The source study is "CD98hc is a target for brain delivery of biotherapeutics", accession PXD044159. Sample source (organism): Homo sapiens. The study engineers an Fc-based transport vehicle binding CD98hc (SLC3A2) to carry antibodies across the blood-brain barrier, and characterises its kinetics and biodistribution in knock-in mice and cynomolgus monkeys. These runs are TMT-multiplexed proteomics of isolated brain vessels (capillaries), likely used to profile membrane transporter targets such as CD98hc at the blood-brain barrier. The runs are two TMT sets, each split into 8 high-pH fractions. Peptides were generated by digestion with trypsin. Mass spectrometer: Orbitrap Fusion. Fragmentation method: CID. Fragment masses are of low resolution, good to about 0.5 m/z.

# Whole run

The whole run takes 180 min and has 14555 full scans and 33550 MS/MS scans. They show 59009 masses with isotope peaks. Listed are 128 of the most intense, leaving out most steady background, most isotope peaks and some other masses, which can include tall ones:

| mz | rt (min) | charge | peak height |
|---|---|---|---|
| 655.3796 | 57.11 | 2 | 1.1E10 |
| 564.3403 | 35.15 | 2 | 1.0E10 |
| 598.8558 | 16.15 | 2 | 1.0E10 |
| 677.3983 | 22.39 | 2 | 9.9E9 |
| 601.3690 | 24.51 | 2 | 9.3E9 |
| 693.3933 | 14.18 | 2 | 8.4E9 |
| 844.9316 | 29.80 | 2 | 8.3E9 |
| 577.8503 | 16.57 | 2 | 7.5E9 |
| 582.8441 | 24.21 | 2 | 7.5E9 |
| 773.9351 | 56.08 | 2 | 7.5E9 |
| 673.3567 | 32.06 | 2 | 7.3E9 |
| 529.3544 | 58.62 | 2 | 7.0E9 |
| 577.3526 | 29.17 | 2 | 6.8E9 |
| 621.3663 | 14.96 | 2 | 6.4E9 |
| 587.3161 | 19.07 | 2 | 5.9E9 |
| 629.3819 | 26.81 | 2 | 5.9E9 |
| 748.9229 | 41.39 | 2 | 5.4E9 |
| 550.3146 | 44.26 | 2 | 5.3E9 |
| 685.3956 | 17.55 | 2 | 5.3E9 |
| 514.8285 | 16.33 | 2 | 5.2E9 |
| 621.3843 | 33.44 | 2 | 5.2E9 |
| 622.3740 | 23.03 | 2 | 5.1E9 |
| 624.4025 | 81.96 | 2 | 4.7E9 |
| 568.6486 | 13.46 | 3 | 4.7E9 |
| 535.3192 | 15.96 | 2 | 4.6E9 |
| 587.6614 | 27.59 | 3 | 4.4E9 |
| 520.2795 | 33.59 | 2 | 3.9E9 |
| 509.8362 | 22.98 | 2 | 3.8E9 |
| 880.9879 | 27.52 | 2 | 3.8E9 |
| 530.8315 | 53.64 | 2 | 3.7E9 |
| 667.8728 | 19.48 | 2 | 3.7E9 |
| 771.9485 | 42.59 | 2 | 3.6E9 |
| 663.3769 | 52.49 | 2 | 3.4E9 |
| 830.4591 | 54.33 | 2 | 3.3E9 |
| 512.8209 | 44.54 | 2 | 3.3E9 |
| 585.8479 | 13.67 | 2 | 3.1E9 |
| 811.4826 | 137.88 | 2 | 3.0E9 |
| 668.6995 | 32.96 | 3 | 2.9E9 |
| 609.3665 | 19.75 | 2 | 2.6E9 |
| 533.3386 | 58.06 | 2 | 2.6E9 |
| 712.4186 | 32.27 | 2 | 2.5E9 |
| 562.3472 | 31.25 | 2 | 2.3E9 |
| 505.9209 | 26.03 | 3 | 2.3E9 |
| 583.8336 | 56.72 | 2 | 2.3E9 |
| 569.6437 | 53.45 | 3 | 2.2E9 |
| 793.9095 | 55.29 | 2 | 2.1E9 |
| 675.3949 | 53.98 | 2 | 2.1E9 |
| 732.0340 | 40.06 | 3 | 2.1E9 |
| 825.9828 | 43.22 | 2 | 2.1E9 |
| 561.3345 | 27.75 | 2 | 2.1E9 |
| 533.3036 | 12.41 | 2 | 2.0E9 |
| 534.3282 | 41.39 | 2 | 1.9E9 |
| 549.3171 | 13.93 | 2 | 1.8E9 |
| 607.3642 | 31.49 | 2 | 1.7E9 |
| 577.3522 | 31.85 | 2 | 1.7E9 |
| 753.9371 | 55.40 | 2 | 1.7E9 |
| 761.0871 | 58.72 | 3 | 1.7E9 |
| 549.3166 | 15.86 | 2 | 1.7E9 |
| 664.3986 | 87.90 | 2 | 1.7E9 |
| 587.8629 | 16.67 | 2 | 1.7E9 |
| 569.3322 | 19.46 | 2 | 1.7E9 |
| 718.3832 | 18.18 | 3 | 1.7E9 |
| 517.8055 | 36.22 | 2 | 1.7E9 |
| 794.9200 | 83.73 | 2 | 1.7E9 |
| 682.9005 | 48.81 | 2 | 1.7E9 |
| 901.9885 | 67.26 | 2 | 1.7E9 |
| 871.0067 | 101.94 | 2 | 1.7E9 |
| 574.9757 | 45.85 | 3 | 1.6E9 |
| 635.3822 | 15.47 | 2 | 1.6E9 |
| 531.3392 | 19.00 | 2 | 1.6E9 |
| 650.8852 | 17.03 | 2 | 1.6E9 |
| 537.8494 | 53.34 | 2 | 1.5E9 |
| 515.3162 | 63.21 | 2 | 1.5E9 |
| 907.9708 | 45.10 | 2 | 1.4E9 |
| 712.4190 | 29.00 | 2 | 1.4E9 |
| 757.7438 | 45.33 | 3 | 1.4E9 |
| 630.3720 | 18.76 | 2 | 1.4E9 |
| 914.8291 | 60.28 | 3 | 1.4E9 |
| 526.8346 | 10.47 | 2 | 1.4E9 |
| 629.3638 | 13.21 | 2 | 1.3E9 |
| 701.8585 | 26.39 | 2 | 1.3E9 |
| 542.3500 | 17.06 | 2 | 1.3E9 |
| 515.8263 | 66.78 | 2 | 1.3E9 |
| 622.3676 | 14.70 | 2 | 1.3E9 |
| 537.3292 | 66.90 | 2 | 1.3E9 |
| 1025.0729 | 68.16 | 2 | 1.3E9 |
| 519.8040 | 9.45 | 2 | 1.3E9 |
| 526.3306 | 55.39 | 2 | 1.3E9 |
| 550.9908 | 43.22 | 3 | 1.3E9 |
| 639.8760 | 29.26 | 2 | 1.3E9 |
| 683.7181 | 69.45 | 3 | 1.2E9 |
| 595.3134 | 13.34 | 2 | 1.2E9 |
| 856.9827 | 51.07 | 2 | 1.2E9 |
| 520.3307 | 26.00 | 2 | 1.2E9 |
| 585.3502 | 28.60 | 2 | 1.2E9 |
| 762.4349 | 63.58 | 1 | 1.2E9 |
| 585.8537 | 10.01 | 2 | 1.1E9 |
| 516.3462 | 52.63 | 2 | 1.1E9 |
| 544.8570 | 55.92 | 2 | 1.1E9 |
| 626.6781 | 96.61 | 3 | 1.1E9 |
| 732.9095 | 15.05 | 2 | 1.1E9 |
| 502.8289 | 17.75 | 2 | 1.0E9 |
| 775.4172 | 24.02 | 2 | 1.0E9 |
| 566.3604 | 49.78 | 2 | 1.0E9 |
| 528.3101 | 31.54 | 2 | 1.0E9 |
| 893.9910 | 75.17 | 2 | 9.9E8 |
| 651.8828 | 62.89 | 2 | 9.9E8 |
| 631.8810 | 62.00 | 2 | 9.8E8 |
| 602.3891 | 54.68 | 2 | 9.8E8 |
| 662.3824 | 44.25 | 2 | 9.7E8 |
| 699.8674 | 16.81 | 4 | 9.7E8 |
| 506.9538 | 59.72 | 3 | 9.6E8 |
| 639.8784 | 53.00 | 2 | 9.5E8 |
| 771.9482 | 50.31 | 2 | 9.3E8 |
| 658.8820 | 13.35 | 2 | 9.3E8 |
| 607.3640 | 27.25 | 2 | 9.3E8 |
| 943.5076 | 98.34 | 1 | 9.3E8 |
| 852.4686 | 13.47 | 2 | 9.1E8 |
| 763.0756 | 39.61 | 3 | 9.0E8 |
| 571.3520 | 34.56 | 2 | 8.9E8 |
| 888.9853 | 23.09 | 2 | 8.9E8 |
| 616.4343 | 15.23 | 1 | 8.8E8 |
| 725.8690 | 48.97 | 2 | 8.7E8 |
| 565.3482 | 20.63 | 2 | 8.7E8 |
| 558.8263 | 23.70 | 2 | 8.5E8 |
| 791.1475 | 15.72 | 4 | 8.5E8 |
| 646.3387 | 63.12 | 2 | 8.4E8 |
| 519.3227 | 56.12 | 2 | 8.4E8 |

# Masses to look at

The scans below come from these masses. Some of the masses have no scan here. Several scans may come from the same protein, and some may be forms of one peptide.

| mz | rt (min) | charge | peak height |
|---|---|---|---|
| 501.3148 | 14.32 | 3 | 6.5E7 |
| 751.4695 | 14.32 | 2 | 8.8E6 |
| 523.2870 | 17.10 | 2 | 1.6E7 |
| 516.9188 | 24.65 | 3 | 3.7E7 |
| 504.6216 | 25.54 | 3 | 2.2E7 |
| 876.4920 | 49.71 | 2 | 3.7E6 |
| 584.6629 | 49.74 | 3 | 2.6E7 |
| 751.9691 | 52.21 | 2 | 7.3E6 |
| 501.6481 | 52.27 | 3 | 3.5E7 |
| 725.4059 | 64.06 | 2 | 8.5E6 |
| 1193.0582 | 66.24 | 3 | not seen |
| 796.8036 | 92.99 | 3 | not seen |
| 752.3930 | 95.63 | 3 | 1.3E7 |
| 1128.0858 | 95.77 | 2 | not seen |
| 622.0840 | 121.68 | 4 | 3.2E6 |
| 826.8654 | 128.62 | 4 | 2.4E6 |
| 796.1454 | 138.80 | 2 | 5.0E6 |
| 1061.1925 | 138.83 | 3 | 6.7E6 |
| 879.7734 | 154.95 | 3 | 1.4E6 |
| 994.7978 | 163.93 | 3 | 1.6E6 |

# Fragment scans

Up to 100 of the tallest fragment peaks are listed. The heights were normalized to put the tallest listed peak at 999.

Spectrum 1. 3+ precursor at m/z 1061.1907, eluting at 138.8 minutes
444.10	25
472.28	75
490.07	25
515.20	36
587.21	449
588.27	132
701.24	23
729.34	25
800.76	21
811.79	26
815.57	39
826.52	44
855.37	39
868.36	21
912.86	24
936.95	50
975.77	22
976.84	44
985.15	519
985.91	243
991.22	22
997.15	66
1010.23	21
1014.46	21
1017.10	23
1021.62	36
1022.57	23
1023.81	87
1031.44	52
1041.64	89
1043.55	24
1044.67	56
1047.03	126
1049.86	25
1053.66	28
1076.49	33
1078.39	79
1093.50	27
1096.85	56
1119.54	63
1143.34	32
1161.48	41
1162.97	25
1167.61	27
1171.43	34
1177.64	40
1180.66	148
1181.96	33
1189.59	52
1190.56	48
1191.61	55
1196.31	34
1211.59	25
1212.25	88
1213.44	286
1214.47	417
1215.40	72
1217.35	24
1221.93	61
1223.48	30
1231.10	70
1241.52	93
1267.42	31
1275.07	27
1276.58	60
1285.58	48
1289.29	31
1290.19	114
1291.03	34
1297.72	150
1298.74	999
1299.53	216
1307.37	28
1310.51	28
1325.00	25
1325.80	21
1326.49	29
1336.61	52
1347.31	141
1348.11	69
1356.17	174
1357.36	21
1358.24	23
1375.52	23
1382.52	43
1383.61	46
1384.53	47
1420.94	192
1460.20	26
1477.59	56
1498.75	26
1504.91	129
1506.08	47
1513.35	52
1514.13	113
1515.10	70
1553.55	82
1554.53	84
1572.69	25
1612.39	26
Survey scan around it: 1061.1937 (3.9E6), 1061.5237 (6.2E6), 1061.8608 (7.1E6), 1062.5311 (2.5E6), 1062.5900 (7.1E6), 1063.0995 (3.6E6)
Putative peptide: (+229.16)-LEN(+0.98)NMLMLPSVRPQDAGTYVC(+57.02)TATNR [70%] / (+229.16)-LENN(+0.98)MLMLPSVRPQDAGTYVC(+57.02)TATNR [5%] / another sequence or form [25%]
Localization is not certain.
From: Basement membrane-specific heparan sulfate proteoglycan core protein (HSPG2, P98160), if the peptide is right
Marked peaks for the leading candidate: 472.28 -> b2, 587.21 -> b3, 588.27 -> b3 isotope, 701.24 -> b4, 985.15 -> b15^2+, 1076.49 -> b7, 1189.59 -> b8, 1190.56 -> b8 isotope, 1213.44 -> y11, 1241.52 -> y22^2+, 1553.55 -> y14, 1554.53 -> y14 isotope

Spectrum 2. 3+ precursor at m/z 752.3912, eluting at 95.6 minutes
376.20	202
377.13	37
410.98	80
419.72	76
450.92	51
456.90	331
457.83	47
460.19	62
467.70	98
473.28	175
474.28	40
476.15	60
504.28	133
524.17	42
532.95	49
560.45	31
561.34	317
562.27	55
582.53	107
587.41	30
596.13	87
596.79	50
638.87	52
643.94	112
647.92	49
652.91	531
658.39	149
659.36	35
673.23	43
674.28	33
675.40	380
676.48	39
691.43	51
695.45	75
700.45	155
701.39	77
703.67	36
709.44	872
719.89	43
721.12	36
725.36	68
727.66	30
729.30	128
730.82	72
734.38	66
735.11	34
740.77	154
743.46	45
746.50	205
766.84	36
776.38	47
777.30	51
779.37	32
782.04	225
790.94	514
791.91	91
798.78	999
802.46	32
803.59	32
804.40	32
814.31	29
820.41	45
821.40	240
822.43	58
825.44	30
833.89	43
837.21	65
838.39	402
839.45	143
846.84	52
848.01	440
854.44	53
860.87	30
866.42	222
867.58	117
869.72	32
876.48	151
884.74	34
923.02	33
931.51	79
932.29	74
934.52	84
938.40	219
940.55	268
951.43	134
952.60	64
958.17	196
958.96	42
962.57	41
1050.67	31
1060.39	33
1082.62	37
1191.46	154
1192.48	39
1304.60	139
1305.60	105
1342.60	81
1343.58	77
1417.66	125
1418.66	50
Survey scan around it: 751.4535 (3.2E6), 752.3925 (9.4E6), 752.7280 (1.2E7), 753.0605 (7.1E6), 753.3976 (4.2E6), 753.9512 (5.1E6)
Putative peptide: ITFRPDSADGMLLYNGQK(+229.16) [99%]
From: Basement membrane-specific heparan sulfate proteoglycan core protein (HSPG2, P98160)
Marked peaks: 376.20 -> y1, 377.13 -> y1 isotope, 504.28 -> y2, 561.34 -> y3, 562.27 -> y3 isotope, 596.13 -> b11^2+, 643.94 -> b12-18^2+, 652.91 -> b12^2+, 658.39 -> y4-17, 659.36 -> y4-17 isotope, 675.40 -> y4, 676.48 -> y4 isotope, 700.45 -> b13-18^2+, 709.44 -> b13^2+, 719.89 -> y11^2+, 746.50 -> parent-18^3+, 782.04 -> b14-18^2+, 790.94 -> b14^2+, 820.41 -> y5-18, 821.40 -> y5-17 or y13^2+, 838.39 -> y5, 839.45 -> y5 isotope, 848.01 -> b15^2+, 876.48 -> b16^2+, 934.52 -> y6-17, 938.40 -> y15-18^2+, 940.55 -> b17^2+, 951.43 -> y6, 952.60 -> y6 isotope, 1060.39 -> b10, 1191.46 -> b11, 1192.48 -> b11 isotope, 1304.60 -> b12, 1305.60 -> b12 isotope, 1417.66 -> b13, 1418.66 -> b13 isotope

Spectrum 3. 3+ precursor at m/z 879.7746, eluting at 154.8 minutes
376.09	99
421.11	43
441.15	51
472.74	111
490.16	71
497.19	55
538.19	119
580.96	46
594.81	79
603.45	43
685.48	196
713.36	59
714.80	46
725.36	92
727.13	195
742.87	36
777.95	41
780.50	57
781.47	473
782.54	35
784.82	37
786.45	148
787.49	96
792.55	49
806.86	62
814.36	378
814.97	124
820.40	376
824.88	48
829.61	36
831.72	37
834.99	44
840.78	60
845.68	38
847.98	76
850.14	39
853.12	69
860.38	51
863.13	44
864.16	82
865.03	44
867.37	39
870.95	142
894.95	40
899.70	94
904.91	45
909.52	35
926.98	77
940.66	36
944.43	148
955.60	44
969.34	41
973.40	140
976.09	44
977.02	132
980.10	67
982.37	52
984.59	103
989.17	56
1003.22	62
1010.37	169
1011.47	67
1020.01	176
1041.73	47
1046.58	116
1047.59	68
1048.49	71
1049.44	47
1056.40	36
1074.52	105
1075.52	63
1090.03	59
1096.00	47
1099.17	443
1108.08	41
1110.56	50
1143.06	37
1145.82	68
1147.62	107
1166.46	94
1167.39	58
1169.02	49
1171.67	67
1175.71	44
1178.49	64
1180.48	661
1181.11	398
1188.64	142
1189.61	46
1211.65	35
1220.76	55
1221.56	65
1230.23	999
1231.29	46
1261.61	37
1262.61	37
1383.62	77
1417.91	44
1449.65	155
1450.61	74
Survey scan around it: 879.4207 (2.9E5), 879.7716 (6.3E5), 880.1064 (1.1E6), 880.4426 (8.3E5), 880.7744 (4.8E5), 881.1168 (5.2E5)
Putative peptide: (+229.16)-LENNMLMLPSVRPQDAGTYVC(+57.02) [99%]
From: Basement membrane-specific heparan sulfate proteoglycan core protein (HSPG2, P98160)
Marked peaks: 441.15 -> y3, 472.74 -> b6^2+, 725.36 -> y13^2+, 814.36 -> b12^2+ or b5-17, 926.98 -> b14^2+, 944.43 -> b6, 984.59 -> b15^2+, 1010.37 -> y9, 1011.47 -> y9 isotope, 1020.01 -> b16^2+, 1048.49 -> b17^2+, 1074.52 -> y19-18^2+, 1099.17 -> b18^2+, 1166.46 -> y10, 1167.39 -> y10 isotope, 1180.48 -> b19^2+, 1188.64 -> b8, 1189.61 -> b8 isotope, 1230.23 -> b20^2+, 1449.65 -> y13, 1450.61 -> y13 isotope

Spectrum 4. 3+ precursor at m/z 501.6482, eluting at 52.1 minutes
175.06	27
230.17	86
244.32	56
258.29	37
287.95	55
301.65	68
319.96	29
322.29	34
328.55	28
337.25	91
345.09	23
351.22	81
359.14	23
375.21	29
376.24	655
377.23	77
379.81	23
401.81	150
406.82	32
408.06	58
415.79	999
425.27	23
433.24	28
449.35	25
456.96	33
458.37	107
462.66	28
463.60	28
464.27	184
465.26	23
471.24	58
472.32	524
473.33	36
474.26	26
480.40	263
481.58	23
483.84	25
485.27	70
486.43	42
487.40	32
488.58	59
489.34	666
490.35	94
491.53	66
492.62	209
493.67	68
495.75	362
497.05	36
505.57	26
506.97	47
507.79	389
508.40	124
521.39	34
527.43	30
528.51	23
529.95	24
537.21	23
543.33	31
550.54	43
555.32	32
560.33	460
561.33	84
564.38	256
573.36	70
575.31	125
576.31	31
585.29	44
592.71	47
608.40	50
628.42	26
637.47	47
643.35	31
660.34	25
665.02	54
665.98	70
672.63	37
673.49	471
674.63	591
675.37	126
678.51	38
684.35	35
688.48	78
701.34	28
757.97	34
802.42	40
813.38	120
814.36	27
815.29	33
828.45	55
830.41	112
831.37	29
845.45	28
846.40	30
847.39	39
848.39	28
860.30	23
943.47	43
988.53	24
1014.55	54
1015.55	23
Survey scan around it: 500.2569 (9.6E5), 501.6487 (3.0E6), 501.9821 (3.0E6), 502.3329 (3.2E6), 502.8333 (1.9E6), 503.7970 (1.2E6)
Putative peptide: (+229.16)-RESVELALK(+229.16) [99%]
From: 17S U2 SnRNP complex component HTATSF1 (HTATSF1, O43719)
Marked peaks: 337.25 -> y4^2+, 351.22 -> b4^2+, 376.24 -> y1, 377.23 -> y1 isotope, 401.81 -> y5^2+, 415.79 -> b5^2+, 472.32 -> b6^2+, 489.34 -> y2, 490.35 -> y2 isotope, 495.75 -> parent-18^3+, 507.79 -> b7^2+, 560.33 -> y3, 561.33 -> y3 isotope, 564.38 -> b8^2+, 585.29 -> b3-17, 673.49 -> y4, 701.34 -> b4, 813.38 -> b5-17, 814.36 -> b5-17 isotope, 830.41 -> b5, 831.37 -> b5 isotope, 943.47 -> b6, 988.53 -> y7, 1014.55 -> b7, 1015.55 -> b7 isotope

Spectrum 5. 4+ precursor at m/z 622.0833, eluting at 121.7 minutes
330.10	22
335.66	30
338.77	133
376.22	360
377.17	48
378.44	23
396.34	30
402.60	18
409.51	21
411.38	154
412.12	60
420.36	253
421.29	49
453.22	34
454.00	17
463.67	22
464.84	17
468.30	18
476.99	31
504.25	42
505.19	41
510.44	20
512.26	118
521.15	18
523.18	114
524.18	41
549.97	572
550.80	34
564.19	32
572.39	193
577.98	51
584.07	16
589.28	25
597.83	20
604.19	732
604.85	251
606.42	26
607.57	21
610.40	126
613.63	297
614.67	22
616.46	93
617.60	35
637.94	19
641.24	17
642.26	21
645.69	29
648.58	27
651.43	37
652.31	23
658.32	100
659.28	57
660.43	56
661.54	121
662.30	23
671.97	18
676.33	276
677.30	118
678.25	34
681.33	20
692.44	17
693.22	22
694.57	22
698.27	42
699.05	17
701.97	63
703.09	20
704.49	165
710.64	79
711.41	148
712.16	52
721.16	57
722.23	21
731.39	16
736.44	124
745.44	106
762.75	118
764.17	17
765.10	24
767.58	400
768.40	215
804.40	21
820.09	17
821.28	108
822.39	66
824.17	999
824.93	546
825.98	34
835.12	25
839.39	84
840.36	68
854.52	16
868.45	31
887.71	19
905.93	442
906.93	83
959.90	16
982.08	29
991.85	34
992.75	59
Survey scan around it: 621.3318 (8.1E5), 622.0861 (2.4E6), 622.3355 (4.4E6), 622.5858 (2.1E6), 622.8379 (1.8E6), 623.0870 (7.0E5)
Against scan 2, the neutral mass is about 230.15 Da heavier. Recurring here: scan 2's y1. Shifted by that mass, divided by the ion's charge: that scan's b12^2+ to 767.58, b13^2+ to 824.17, b14^2+ to 905.93.
Putative peptide: (+229.16)-ITFRPDSADGMLLYNGQ(+0.98)K(+229.16) [50%] / (+229.16)-ITFRPDSADGMLLYN(+0.98)GQK(+229.16) [40%]
Localization is not certain.
From: Basement membrane-specific heparan sulfate proteoglycan core protein (HSPG2, P98160)
Marked peaks for the leading candidate: 338.77 -> y4^2+, 376.22 -> y1, 377.17 -> y1 isotope, 420.36 -> y5^2+, 658.32 -> y4-18, 659.28 -> y4-18 isotope, 676.33 -> y4, 677.30 -> y4 isotope, 767.58 -> b12^2+, 821.28 -> y13^2+ or y5-18, 824.17 -> b13^2+, 839.39 -> y5, 905.93 -> b14^2+

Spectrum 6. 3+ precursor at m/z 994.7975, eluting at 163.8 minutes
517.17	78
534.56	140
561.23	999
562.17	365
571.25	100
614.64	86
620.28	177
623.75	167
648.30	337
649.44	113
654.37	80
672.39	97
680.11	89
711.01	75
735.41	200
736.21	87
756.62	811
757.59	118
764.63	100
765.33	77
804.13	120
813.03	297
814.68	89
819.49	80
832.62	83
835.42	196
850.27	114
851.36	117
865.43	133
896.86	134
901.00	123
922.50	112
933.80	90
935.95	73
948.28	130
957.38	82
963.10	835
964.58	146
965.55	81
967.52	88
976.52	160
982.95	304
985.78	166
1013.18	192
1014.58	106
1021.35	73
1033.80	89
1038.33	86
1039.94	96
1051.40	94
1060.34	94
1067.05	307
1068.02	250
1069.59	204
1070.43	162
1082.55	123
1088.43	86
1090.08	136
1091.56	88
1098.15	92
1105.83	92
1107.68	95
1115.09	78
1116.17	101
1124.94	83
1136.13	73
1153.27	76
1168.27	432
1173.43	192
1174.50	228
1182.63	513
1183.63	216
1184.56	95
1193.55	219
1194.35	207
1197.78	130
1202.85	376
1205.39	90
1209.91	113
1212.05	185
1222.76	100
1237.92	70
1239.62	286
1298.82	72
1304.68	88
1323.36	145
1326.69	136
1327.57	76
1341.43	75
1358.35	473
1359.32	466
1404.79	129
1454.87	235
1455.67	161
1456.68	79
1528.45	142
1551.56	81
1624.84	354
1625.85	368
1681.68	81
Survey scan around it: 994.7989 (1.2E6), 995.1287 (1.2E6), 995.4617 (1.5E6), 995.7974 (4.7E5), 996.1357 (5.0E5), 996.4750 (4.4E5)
Putative peptide: (+229.16)-LDLTYSFLGSQGIGQC(+57.02)YDSSPC(+57.02)ER [99%]
From: Basement membrane-specific heparan sulfate proteoglycan core protein (HSPG2, P98160)
Marked peaks: 561.23 -> y4, 562.17 -> y4 isotope, 571.25 -> b3, 648.30 -> y5, 649.44 -> y5 isotope, 654.37 -> b4-18, 672.39 -> b4, 735.41 -> y6, 756.62 -> b12^2+, 813.03 -> b13^2+, 832.62 -> b14-18^2+, 835.42 -> b5, 850.27 -> y7, 901.00 -> y16^2+, 922.50 -> b6, 957.38 -> y17^2+, 976.52 -> b16-18^2+, 1067.05 -> b17^2+, 1069.59 -> b7, 1070.43 -> b7 isotope, 1168.27 -> b19^2+, 1173.43 -> y9, 1182.63 -> b8, 1183.63 -> b8 isotope, 1202.85 -> b20-18^2+, 1212.05 -> b20^2+, 1239.62 -> b9, 1326.69 -> b10, 1327.57 -> b10 isotope, 1341.43 -> y11-17, 1358.35 -> y11, 1359.32 -> y11 isotope, 1404.79 -> b23^2+, 1454.87 -> b11, 1624.84 -> b13, 1625.85 -> b13 isotope

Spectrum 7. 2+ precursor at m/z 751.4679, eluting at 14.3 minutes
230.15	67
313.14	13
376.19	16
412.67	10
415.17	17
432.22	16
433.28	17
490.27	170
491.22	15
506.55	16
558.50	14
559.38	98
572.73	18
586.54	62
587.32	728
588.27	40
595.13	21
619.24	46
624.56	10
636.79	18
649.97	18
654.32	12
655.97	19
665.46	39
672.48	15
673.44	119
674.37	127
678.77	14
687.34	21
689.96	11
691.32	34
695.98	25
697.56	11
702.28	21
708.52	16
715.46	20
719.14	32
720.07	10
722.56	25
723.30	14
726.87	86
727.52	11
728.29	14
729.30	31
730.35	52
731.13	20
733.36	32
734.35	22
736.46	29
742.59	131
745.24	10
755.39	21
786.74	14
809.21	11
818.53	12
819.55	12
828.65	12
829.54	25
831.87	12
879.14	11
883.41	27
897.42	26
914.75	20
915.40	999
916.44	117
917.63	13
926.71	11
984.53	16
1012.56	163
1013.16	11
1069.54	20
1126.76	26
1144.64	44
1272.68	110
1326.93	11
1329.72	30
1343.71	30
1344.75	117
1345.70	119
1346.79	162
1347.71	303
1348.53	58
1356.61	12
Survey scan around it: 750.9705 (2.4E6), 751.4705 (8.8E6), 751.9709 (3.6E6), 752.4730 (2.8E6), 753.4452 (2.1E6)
Putative peptide: (+229.16)-K(+229.16)PAQEGGK(+229.16) [99%]
From: Nucleolar transcription factor 1 (UBTF, P17480)
Marked peaks: 490.27 -> y3, 491.22 -> y3 isotope, 559.38 -> a1, 587.32 -> b1, 588.27 -> b1 isotope, 619.24 -> y4, 729.30 -> y5-18, 730.35 -> y5-17, 742.59 -> parent-18^2+, 755.39 -> b3, 883.41 -> b4, 897.42 -> y7-18, 915.40 -> y7, 916.44 -> y7 isotope, 1012.56 -> b5, 1126.76 -> b7

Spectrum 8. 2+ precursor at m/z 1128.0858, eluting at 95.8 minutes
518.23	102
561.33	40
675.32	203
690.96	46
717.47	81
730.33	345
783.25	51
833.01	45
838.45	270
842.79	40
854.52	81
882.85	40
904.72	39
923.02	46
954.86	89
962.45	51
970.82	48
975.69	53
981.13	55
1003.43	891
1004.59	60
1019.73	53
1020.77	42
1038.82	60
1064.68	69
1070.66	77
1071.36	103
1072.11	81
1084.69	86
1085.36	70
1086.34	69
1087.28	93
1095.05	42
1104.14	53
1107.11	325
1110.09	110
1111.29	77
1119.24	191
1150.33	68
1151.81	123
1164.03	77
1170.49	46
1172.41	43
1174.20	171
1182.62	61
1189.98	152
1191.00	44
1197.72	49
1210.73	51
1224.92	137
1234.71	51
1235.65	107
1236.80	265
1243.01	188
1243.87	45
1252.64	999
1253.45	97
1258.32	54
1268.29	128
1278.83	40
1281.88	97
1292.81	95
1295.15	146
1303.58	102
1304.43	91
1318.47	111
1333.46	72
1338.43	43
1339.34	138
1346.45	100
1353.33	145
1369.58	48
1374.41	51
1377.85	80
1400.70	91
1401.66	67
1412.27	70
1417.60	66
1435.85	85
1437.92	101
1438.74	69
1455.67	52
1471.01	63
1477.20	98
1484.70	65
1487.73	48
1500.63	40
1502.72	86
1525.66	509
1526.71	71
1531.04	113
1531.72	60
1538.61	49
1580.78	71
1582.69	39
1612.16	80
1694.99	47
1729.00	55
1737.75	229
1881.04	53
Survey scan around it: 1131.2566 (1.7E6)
The same neutral mass as scan 2, at another charge and at about the same time. Shared peaks include that scan's b13, y3, y4 and y5.
Putative peptide: ITFRPDSADGMLLYNGQK(+229.16) [99%]
From: Basement membrane-specific heparan sulfate proteoglycan core protein (HSPG2, P98160)
Marked peaks: 518.23 -> b4, 561.33 -> y3, 675.32 -> y4, 730.33 -> b6, 838.45 -> y5, 1003.43 -> b9, 1004.59 -> b9 isotope, 1064.68 -> y7, 1119.24 -> parent-18^2+, 1235.65 -> y9-17, 1252.64 -> y9, 1253.45 -> y9 isotope, 1400.70 -> b13-17, 1401.66 -> b13-17 isotope, 1417.60 -> b13, 1525.66 -> y12, 1526.71 -> y12 isotope, 1580.78 -> b14, 1737.75 -> y14

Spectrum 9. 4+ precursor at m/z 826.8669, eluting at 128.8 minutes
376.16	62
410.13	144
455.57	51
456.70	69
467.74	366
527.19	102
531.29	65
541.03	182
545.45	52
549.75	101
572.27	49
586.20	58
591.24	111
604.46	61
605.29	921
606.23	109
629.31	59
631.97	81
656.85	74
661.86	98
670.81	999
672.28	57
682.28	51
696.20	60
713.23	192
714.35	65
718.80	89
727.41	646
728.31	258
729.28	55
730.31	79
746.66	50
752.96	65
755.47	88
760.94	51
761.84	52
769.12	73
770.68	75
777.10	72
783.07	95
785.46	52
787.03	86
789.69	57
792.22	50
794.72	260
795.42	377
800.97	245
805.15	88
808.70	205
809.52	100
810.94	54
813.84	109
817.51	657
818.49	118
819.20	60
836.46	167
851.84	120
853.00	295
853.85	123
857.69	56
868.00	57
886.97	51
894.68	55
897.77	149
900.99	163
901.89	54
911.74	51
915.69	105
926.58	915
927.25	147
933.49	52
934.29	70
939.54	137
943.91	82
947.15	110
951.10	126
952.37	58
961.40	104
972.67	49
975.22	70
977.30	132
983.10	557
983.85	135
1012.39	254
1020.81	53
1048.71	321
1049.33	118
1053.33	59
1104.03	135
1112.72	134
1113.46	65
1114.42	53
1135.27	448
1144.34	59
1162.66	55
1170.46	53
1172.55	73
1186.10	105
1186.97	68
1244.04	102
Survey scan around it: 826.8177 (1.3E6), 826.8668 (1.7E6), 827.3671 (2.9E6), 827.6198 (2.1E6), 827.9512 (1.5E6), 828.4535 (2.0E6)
Putative peptide: (+229.16)-YC(+57.02)EHDFQMLFAPC(+57.02)C(+57.02)HQC(+57.02)GEFIIGR [99%]
From: LIM and senescent cell antigen-like-containing domain protein 1 (LIMS1, P48059) (or a close relative)
Marked peaks: 410.13 -> b4^2+, 467.74 -> b5^2+, 605.29 -> y5, 606.23 -> y5 isotope, 670.81 -> b8^2+, 682.28 -> b3, 727.41 -> b9^2+, 800.97 -> b10^2+, 817.51 -> y13^2+, 836.46 -> b11^2+, 853.00 -> y14^2+, 900.99 -> b19^3+, 926.58 -> y15^2+, 933.49 -> y8-18, 934.29 -> b5, 983.10 -> y16^2+, 1048.71 -> y17^2+, 1112.72 -> y18^2+, 1113.46 -> b15^2+, 1186.10 -> y19^2+, 1244.04 -> y20^2+

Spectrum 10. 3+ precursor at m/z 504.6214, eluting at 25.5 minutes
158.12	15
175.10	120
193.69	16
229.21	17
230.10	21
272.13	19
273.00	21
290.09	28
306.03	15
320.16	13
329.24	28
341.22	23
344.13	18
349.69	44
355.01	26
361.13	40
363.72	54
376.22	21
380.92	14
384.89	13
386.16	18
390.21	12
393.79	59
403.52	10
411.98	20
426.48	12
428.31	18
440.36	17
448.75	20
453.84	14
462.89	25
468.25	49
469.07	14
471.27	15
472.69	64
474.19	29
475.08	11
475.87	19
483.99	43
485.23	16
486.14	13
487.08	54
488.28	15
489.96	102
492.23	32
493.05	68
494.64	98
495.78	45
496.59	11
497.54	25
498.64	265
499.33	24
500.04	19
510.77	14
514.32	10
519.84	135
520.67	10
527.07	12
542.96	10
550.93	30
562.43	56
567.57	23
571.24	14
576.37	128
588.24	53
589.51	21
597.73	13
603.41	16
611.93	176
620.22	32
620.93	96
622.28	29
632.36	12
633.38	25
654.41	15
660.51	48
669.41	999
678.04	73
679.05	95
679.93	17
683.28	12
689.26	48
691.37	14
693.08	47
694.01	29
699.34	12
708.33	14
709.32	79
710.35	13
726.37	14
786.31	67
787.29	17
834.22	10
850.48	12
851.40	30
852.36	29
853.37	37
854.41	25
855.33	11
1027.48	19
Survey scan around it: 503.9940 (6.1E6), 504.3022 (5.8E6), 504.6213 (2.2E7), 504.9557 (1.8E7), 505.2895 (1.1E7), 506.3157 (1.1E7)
Putative peptide: (+229.16)-RVPGSPTNLAN(+0.98)R [99%]
From: Basement membrane-specific heparan sulfate proteoglycan core protein (HSPG2, P98160)
Marked peaks: 175.10 -> y1, 290.09 -> y2, 361.13 -> y3, 393.79 -> y7^2+, 462.89 -> b7^2+, 468.25 -> b2-17, 469.07 -> b2-17 isotope, 474.19 -> y4, 475.08 -> y4 isotope, 498.64 -> parent-18^3+, 519.84 -> b8^2+, 576.37 -> b9^2+, 588.24 -> y5, 611.93 -> b10^2+, 622.28 -> b4-17, 669.41 -> b11^2+, 689.26 -> y6, 709.32 -> b5-17, 710.35 -> b5-17 isotope, 786.31 -> y7, 787.29 -> y7 isotope

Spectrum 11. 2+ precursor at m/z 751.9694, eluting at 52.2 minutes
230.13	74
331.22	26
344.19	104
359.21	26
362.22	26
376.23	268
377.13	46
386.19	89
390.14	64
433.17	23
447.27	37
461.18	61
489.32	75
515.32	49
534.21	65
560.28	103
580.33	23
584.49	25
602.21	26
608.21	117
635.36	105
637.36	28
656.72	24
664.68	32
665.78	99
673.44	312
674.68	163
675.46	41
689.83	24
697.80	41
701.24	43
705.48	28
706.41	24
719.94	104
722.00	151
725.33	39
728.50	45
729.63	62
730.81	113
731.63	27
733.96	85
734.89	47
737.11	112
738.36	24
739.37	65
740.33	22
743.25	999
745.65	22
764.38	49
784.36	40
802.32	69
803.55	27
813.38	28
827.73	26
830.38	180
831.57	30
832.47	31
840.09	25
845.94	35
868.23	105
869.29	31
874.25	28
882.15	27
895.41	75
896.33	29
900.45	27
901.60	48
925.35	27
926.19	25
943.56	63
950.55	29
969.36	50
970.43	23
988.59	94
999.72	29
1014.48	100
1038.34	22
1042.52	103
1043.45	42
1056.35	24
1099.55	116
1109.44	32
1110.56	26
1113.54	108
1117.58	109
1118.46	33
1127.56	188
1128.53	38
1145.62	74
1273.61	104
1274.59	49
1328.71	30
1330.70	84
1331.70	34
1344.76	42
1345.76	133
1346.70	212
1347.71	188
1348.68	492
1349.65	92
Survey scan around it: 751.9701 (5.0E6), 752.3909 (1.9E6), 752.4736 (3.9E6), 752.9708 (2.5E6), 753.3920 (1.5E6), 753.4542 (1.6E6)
Same neutral mass as scan 4, in a different charge state and at about the same time. Recurring here: scan 4's b5, b6, b7, y1, y2, y3, y4 and y7.
Putative peptide: (+229.16)-RESVELALK(+229.16) [99%]
From: 17S U2 SnRNP complex component HTATSF1 (HTATSF1, O43719)
Marked peaks: 359.21 -> y1-17, 376.23 -> y1, 377.13 -> y1 isotope, 386.19 -> b1, 489.32 -> y2, 515.32 -> b2, 560.28 -> y3, 602.21 -> b3, 673.44 -> y4, 701.24 -> b4, 743.25 -> parent-18^2+, 784.36 -> y5-18, 813.38 -> b5-17, 830.38 -> b5, 831.57 -> b5 isotope, 901.60 -> y6, 943.56 -> b6, 988.59 -> y7, 1014.48 -> b7, 1099.55 -> y8-18 or a8, 1117.58 -> y8, 1118.46 -> y8 isotope, 1127.56 -> b8, 1128.53 -> b8 isotope

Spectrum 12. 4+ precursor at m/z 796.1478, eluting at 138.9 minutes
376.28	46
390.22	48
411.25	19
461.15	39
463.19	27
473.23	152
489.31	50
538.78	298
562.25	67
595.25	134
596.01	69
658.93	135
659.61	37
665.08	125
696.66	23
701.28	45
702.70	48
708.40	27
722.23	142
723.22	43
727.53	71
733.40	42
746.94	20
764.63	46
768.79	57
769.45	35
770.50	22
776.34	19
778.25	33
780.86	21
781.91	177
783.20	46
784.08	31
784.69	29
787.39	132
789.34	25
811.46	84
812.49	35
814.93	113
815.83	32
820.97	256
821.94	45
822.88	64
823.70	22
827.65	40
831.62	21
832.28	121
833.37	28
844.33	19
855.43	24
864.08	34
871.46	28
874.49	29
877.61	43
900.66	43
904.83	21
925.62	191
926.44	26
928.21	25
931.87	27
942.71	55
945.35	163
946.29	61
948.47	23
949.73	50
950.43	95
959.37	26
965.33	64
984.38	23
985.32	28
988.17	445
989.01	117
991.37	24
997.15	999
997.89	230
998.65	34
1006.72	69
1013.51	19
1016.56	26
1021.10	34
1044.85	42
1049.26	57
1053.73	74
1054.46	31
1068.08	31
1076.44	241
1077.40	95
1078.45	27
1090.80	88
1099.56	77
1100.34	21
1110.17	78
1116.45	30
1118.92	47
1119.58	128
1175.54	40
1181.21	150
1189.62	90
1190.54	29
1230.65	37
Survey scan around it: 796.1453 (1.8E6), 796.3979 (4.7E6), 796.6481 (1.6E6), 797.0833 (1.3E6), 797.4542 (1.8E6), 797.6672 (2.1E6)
Putative peptide: (+229.16)-LENN(+0.98)MLMLPSVRPQDAGTYVC(+57.02)TATNR [50%] / (+229.16)-LEN(+0.98)NMLMLPSVRPQDAGTYVC(+57.02)TATNR [45%]
Localization is not certain.
From: Basement membrane-specific heparan sulfate proteoglycan core protein (HSPG2, P98160)
Marked peaks for the leading candidate: 461.15 -> y4, 473.23 -> b6^2+, 538.78 -> b7^2+, 562.25 -> y5, 595.25 -> b8^2+, 665.08 -> y18^3+ or y12^2+, 701.28 -> b4, 722.23 -> y6, 723.22 -> y6 isotope, 814.93 -> b12^2+, 832.28 -> b5, 833.37 -> b5 isotope, 904.83 -> y16^2+, 945.35 -> b6, 946.29 -> b6 isotope, 984.38 -> y8, 988.17 -> y18-18^2+, 997.15 -> y18^2+, 1076.44 -> b7, 1077.40 -> b7 isotope, 1118.92 -> y20^2+, 1175.54 -> y21^2+, 1181.21 -> b19^2+, 1189.62 -> b8, 1190.54 -> b8 isotope

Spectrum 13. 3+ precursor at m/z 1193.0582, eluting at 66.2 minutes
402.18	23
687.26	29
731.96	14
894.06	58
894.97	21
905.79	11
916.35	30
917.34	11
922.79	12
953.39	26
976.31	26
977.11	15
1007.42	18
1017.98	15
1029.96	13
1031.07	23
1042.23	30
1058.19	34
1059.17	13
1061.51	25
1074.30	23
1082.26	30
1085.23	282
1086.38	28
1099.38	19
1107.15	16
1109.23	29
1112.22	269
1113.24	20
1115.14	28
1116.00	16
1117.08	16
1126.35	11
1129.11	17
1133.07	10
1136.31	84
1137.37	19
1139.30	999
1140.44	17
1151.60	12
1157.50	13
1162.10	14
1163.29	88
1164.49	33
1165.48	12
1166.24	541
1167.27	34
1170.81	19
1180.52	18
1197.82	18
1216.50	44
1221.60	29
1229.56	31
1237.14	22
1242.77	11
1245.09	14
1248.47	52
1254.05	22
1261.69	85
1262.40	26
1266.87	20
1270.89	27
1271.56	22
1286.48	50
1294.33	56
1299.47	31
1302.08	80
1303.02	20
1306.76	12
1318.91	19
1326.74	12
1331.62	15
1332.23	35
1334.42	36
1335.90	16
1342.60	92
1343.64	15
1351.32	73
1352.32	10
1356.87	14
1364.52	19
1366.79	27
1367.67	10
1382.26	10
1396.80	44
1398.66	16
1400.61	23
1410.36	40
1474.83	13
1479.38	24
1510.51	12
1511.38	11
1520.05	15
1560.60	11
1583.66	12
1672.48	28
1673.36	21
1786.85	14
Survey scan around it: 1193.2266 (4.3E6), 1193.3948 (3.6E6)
Putative peptide: unknown

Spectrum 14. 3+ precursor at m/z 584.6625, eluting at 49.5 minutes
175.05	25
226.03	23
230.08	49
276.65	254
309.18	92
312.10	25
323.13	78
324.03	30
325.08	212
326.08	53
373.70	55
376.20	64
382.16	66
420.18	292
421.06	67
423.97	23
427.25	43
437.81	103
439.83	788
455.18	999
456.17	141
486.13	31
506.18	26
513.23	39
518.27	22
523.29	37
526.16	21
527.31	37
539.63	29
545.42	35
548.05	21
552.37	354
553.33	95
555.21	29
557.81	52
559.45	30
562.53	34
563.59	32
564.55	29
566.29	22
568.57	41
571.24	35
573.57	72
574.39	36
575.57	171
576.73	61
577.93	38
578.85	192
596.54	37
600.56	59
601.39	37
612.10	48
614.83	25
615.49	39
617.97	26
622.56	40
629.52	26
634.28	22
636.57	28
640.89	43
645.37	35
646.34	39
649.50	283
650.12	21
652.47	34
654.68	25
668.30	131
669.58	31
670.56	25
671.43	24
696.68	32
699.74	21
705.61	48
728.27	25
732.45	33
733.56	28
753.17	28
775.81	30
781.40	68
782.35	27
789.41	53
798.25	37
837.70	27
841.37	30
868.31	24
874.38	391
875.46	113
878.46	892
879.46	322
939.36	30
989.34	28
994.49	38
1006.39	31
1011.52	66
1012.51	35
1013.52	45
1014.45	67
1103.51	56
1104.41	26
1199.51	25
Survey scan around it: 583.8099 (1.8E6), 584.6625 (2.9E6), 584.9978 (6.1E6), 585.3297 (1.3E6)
Putative peptide: (+229.16)-PGAPPPQPLDLQHR [99%]
From: Basement membrane-specific heparan sulfate proteoglycan core protein (HSPG2, P98160)
Marked peaks: 175.05 -> y1, 276.65 -> b4^2+, 312.10 -> y2, 325.08 -> b5^2+, 437.81 -> b7^2+, 439.83 -> y7^2+, 455.18 -> b3, 456.17 -> b3 isotope, 552.37 -> b4 or y9^2+, 578.85 -> parent-18^3+, 649.50 -> y11^2+ or b5, 668.30 -> y5, 781.40 -> y6, 782.35 -> y6 isotope, 874.38 -> b7, 875.46 -> b7 isotope, 878.46 -> y7, 879.46 -> y7 isotope, 1103.51 -> y9, 1104.41 -> y9 isotope, 1199.51 -> b10

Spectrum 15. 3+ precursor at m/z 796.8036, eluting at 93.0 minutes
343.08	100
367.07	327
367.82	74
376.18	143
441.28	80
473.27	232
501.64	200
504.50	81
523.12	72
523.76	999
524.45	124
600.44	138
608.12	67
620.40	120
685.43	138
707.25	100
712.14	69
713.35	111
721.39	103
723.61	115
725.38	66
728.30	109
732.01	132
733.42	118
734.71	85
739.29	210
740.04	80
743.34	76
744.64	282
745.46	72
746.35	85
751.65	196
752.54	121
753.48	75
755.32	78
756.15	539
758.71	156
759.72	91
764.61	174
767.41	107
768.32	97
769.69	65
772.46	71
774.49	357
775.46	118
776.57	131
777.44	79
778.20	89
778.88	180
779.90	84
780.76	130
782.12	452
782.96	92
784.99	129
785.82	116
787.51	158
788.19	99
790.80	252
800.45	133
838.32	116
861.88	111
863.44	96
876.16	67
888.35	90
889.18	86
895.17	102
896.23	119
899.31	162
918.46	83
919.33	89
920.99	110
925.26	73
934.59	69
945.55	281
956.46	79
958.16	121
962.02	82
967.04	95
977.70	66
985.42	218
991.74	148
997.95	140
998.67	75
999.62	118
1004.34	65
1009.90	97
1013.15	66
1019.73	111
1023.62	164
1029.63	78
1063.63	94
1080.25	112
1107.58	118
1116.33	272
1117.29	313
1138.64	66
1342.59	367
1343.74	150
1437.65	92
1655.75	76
Putative peptide: (+229.16)-LQEISVVSAADTPDK(+229.16)K(+229.16) [99%]
From: Arf-GAP with Rho-GAP domain, ANK repeat and PH domain-containing protein 3 (ARAP3, Q8WWN8)
Marked peaks: 343.08 -> b1, 367.07 -> y2^2+, 376.18 -> y1, 473.27 -> y4^2+, 523.76 -> y5^2+, 600.44 -> b3, 713.35 -> b4, 733.42 -> y2, 772.46 -> a5, 790.80 -> parent-18^3+, 800.45 -> b5, 838.32 -> y12^2+, 895.17 -> y13^2+, 899.31 -> b6, 945.55 -> y4, 1023.62 -> y15^2+, 1029.63 -> y5-17, 1138.64 -> b9-18, 1342.59 -> b11, 1343.74 -> b11 isotope, 1655.75 -> b14

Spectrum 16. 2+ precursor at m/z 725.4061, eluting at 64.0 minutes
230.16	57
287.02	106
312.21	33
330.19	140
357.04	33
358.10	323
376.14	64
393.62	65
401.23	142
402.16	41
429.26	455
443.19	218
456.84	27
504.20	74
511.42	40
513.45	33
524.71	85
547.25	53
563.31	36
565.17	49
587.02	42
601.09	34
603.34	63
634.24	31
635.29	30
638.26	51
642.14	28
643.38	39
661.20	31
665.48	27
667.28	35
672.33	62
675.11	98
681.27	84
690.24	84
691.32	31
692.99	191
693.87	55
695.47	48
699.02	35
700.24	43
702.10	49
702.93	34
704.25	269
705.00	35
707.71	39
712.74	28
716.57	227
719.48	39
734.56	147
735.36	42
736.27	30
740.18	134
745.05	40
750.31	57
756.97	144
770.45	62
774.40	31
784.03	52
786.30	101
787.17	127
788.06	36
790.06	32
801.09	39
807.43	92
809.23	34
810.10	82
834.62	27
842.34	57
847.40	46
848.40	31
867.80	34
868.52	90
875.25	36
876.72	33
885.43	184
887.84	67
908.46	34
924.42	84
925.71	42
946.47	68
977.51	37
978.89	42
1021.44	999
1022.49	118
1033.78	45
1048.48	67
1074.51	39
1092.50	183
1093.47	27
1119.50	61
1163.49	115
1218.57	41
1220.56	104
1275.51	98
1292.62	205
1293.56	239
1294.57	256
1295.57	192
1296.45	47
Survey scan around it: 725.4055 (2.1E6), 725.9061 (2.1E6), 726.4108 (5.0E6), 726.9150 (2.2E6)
Putative peptide: (+229.16)-GAAPPYVYAVGR [99%]
From: Phosphatidylinositol 3,4,5-trisphosphate-dependent Rac exchanger 1 protein (PREX1, Q8TCU6)
Marked peaks: 287.02 -> b1, 330.19 -> a2, 358.10 -> b2, 401.23 -> a3, 402.16 -> y4, 429.26 -> b3, 565.17 -> y5, 716.57 -> parent-18^2+, 786.30 -> b6, 885.43 -> b7, 924.42 -> y8, 1021.44 -> y9, 1022.49 -> y9 isotope, 1048.48 -> b8, 1074.51 -> y10-18, 1092.50 -> y10, 1093.47 -> y10 isotope, 1119.50 -> b9, 1163.49 -> y11, 1218.57 -> b10, 1275.51 -> b11

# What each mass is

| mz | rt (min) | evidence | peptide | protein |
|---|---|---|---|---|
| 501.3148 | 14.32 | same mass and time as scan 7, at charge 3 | (+229.16)-K(+229.16)PAQEGGK(+229.16) | UBTF |
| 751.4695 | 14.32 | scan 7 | (+229.16)-K(+229.16)PAQEGGK(+229.16) | UBTF |
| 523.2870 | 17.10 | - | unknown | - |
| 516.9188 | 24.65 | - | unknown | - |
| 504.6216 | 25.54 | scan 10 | (+229.16)-RVPGSPTNLAN(+0.98)R | HSPG2 |
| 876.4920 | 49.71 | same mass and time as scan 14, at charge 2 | (+229.16)-PGAPPPQPLDLQHR | HSPG2 |
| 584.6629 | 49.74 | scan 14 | (+229.16)-PGAPPPQPLDLQHR | HSPG2 |
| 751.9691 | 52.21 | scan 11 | (+229.16)-RESVELALK(+229.16) | HTATSF1 |
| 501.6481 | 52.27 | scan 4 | (+229.16)-RESVELALK(+229.16) | HTATSF1 |
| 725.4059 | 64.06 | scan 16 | (+229.16)-GAAPPYVYAVGR | PREX1 |
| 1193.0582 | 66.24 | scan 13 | unknown | - |
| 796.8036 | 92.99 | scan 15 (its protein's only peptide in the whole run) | (+229.16)-LQEISVVSAADTPDK(+229.16)K(+229.16) | ARAP3 (rests on one peptide) |
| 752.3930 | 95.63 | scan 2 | ITFRPDSADGMLLYNGQK(+229.16) | HSPG2 |
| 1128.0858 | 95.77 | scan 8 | ITFRPDSADGMLLYNGQK(+229.16) | HSPG2 |
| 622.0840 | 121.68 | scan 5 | (+229.16)-ITFRPDSADGMLLYNGQ(+0.98)K(+229.16) (site uncertain) | HSPG2 |
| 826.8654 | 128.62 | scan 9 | (+229.16)-YC(+57.02)EHDFQMLFAPC(+57.02)C(+57.02)HQC(+57.02)GEFIIGR | LIMS1 (or a close relative) |
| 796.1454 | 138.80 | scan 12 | (+229.16)-LENN(+0.98)MLMLPSVRPQDAGTYVC(+57.02)TATNR (site uncertain) | HSPG2 |
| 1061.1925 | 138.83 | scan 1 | (+229.16)-LEN(+0.98)NMLMLPSVRPQDAGTYVC(+57.02)TATNR (uncertain) | HSPG2, if the peptide is right |
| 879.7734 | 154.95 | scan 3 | (+229.16)-LENNMLMLPSVRPQDAGTYVC(+57.02) | HSPG2 |
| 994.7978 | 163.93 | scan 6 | (+229.16)-LDLTYSFLGSQGIGQC(+57.02)YDSSPC(+57.02)ER | HSPG2 |

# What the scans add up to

- Scans 2, 3, 5, 6, 8, 10, 12 and 14: 6 peptides of Basement membrane-specific heparan sulfate proteoglycan core protein (HSPG2, P98160). These scans cover residues 3621-3646, 3690-3719, 4087-4110 and 4366-4379 of its 4391 residues. Scan 1 may belong here too.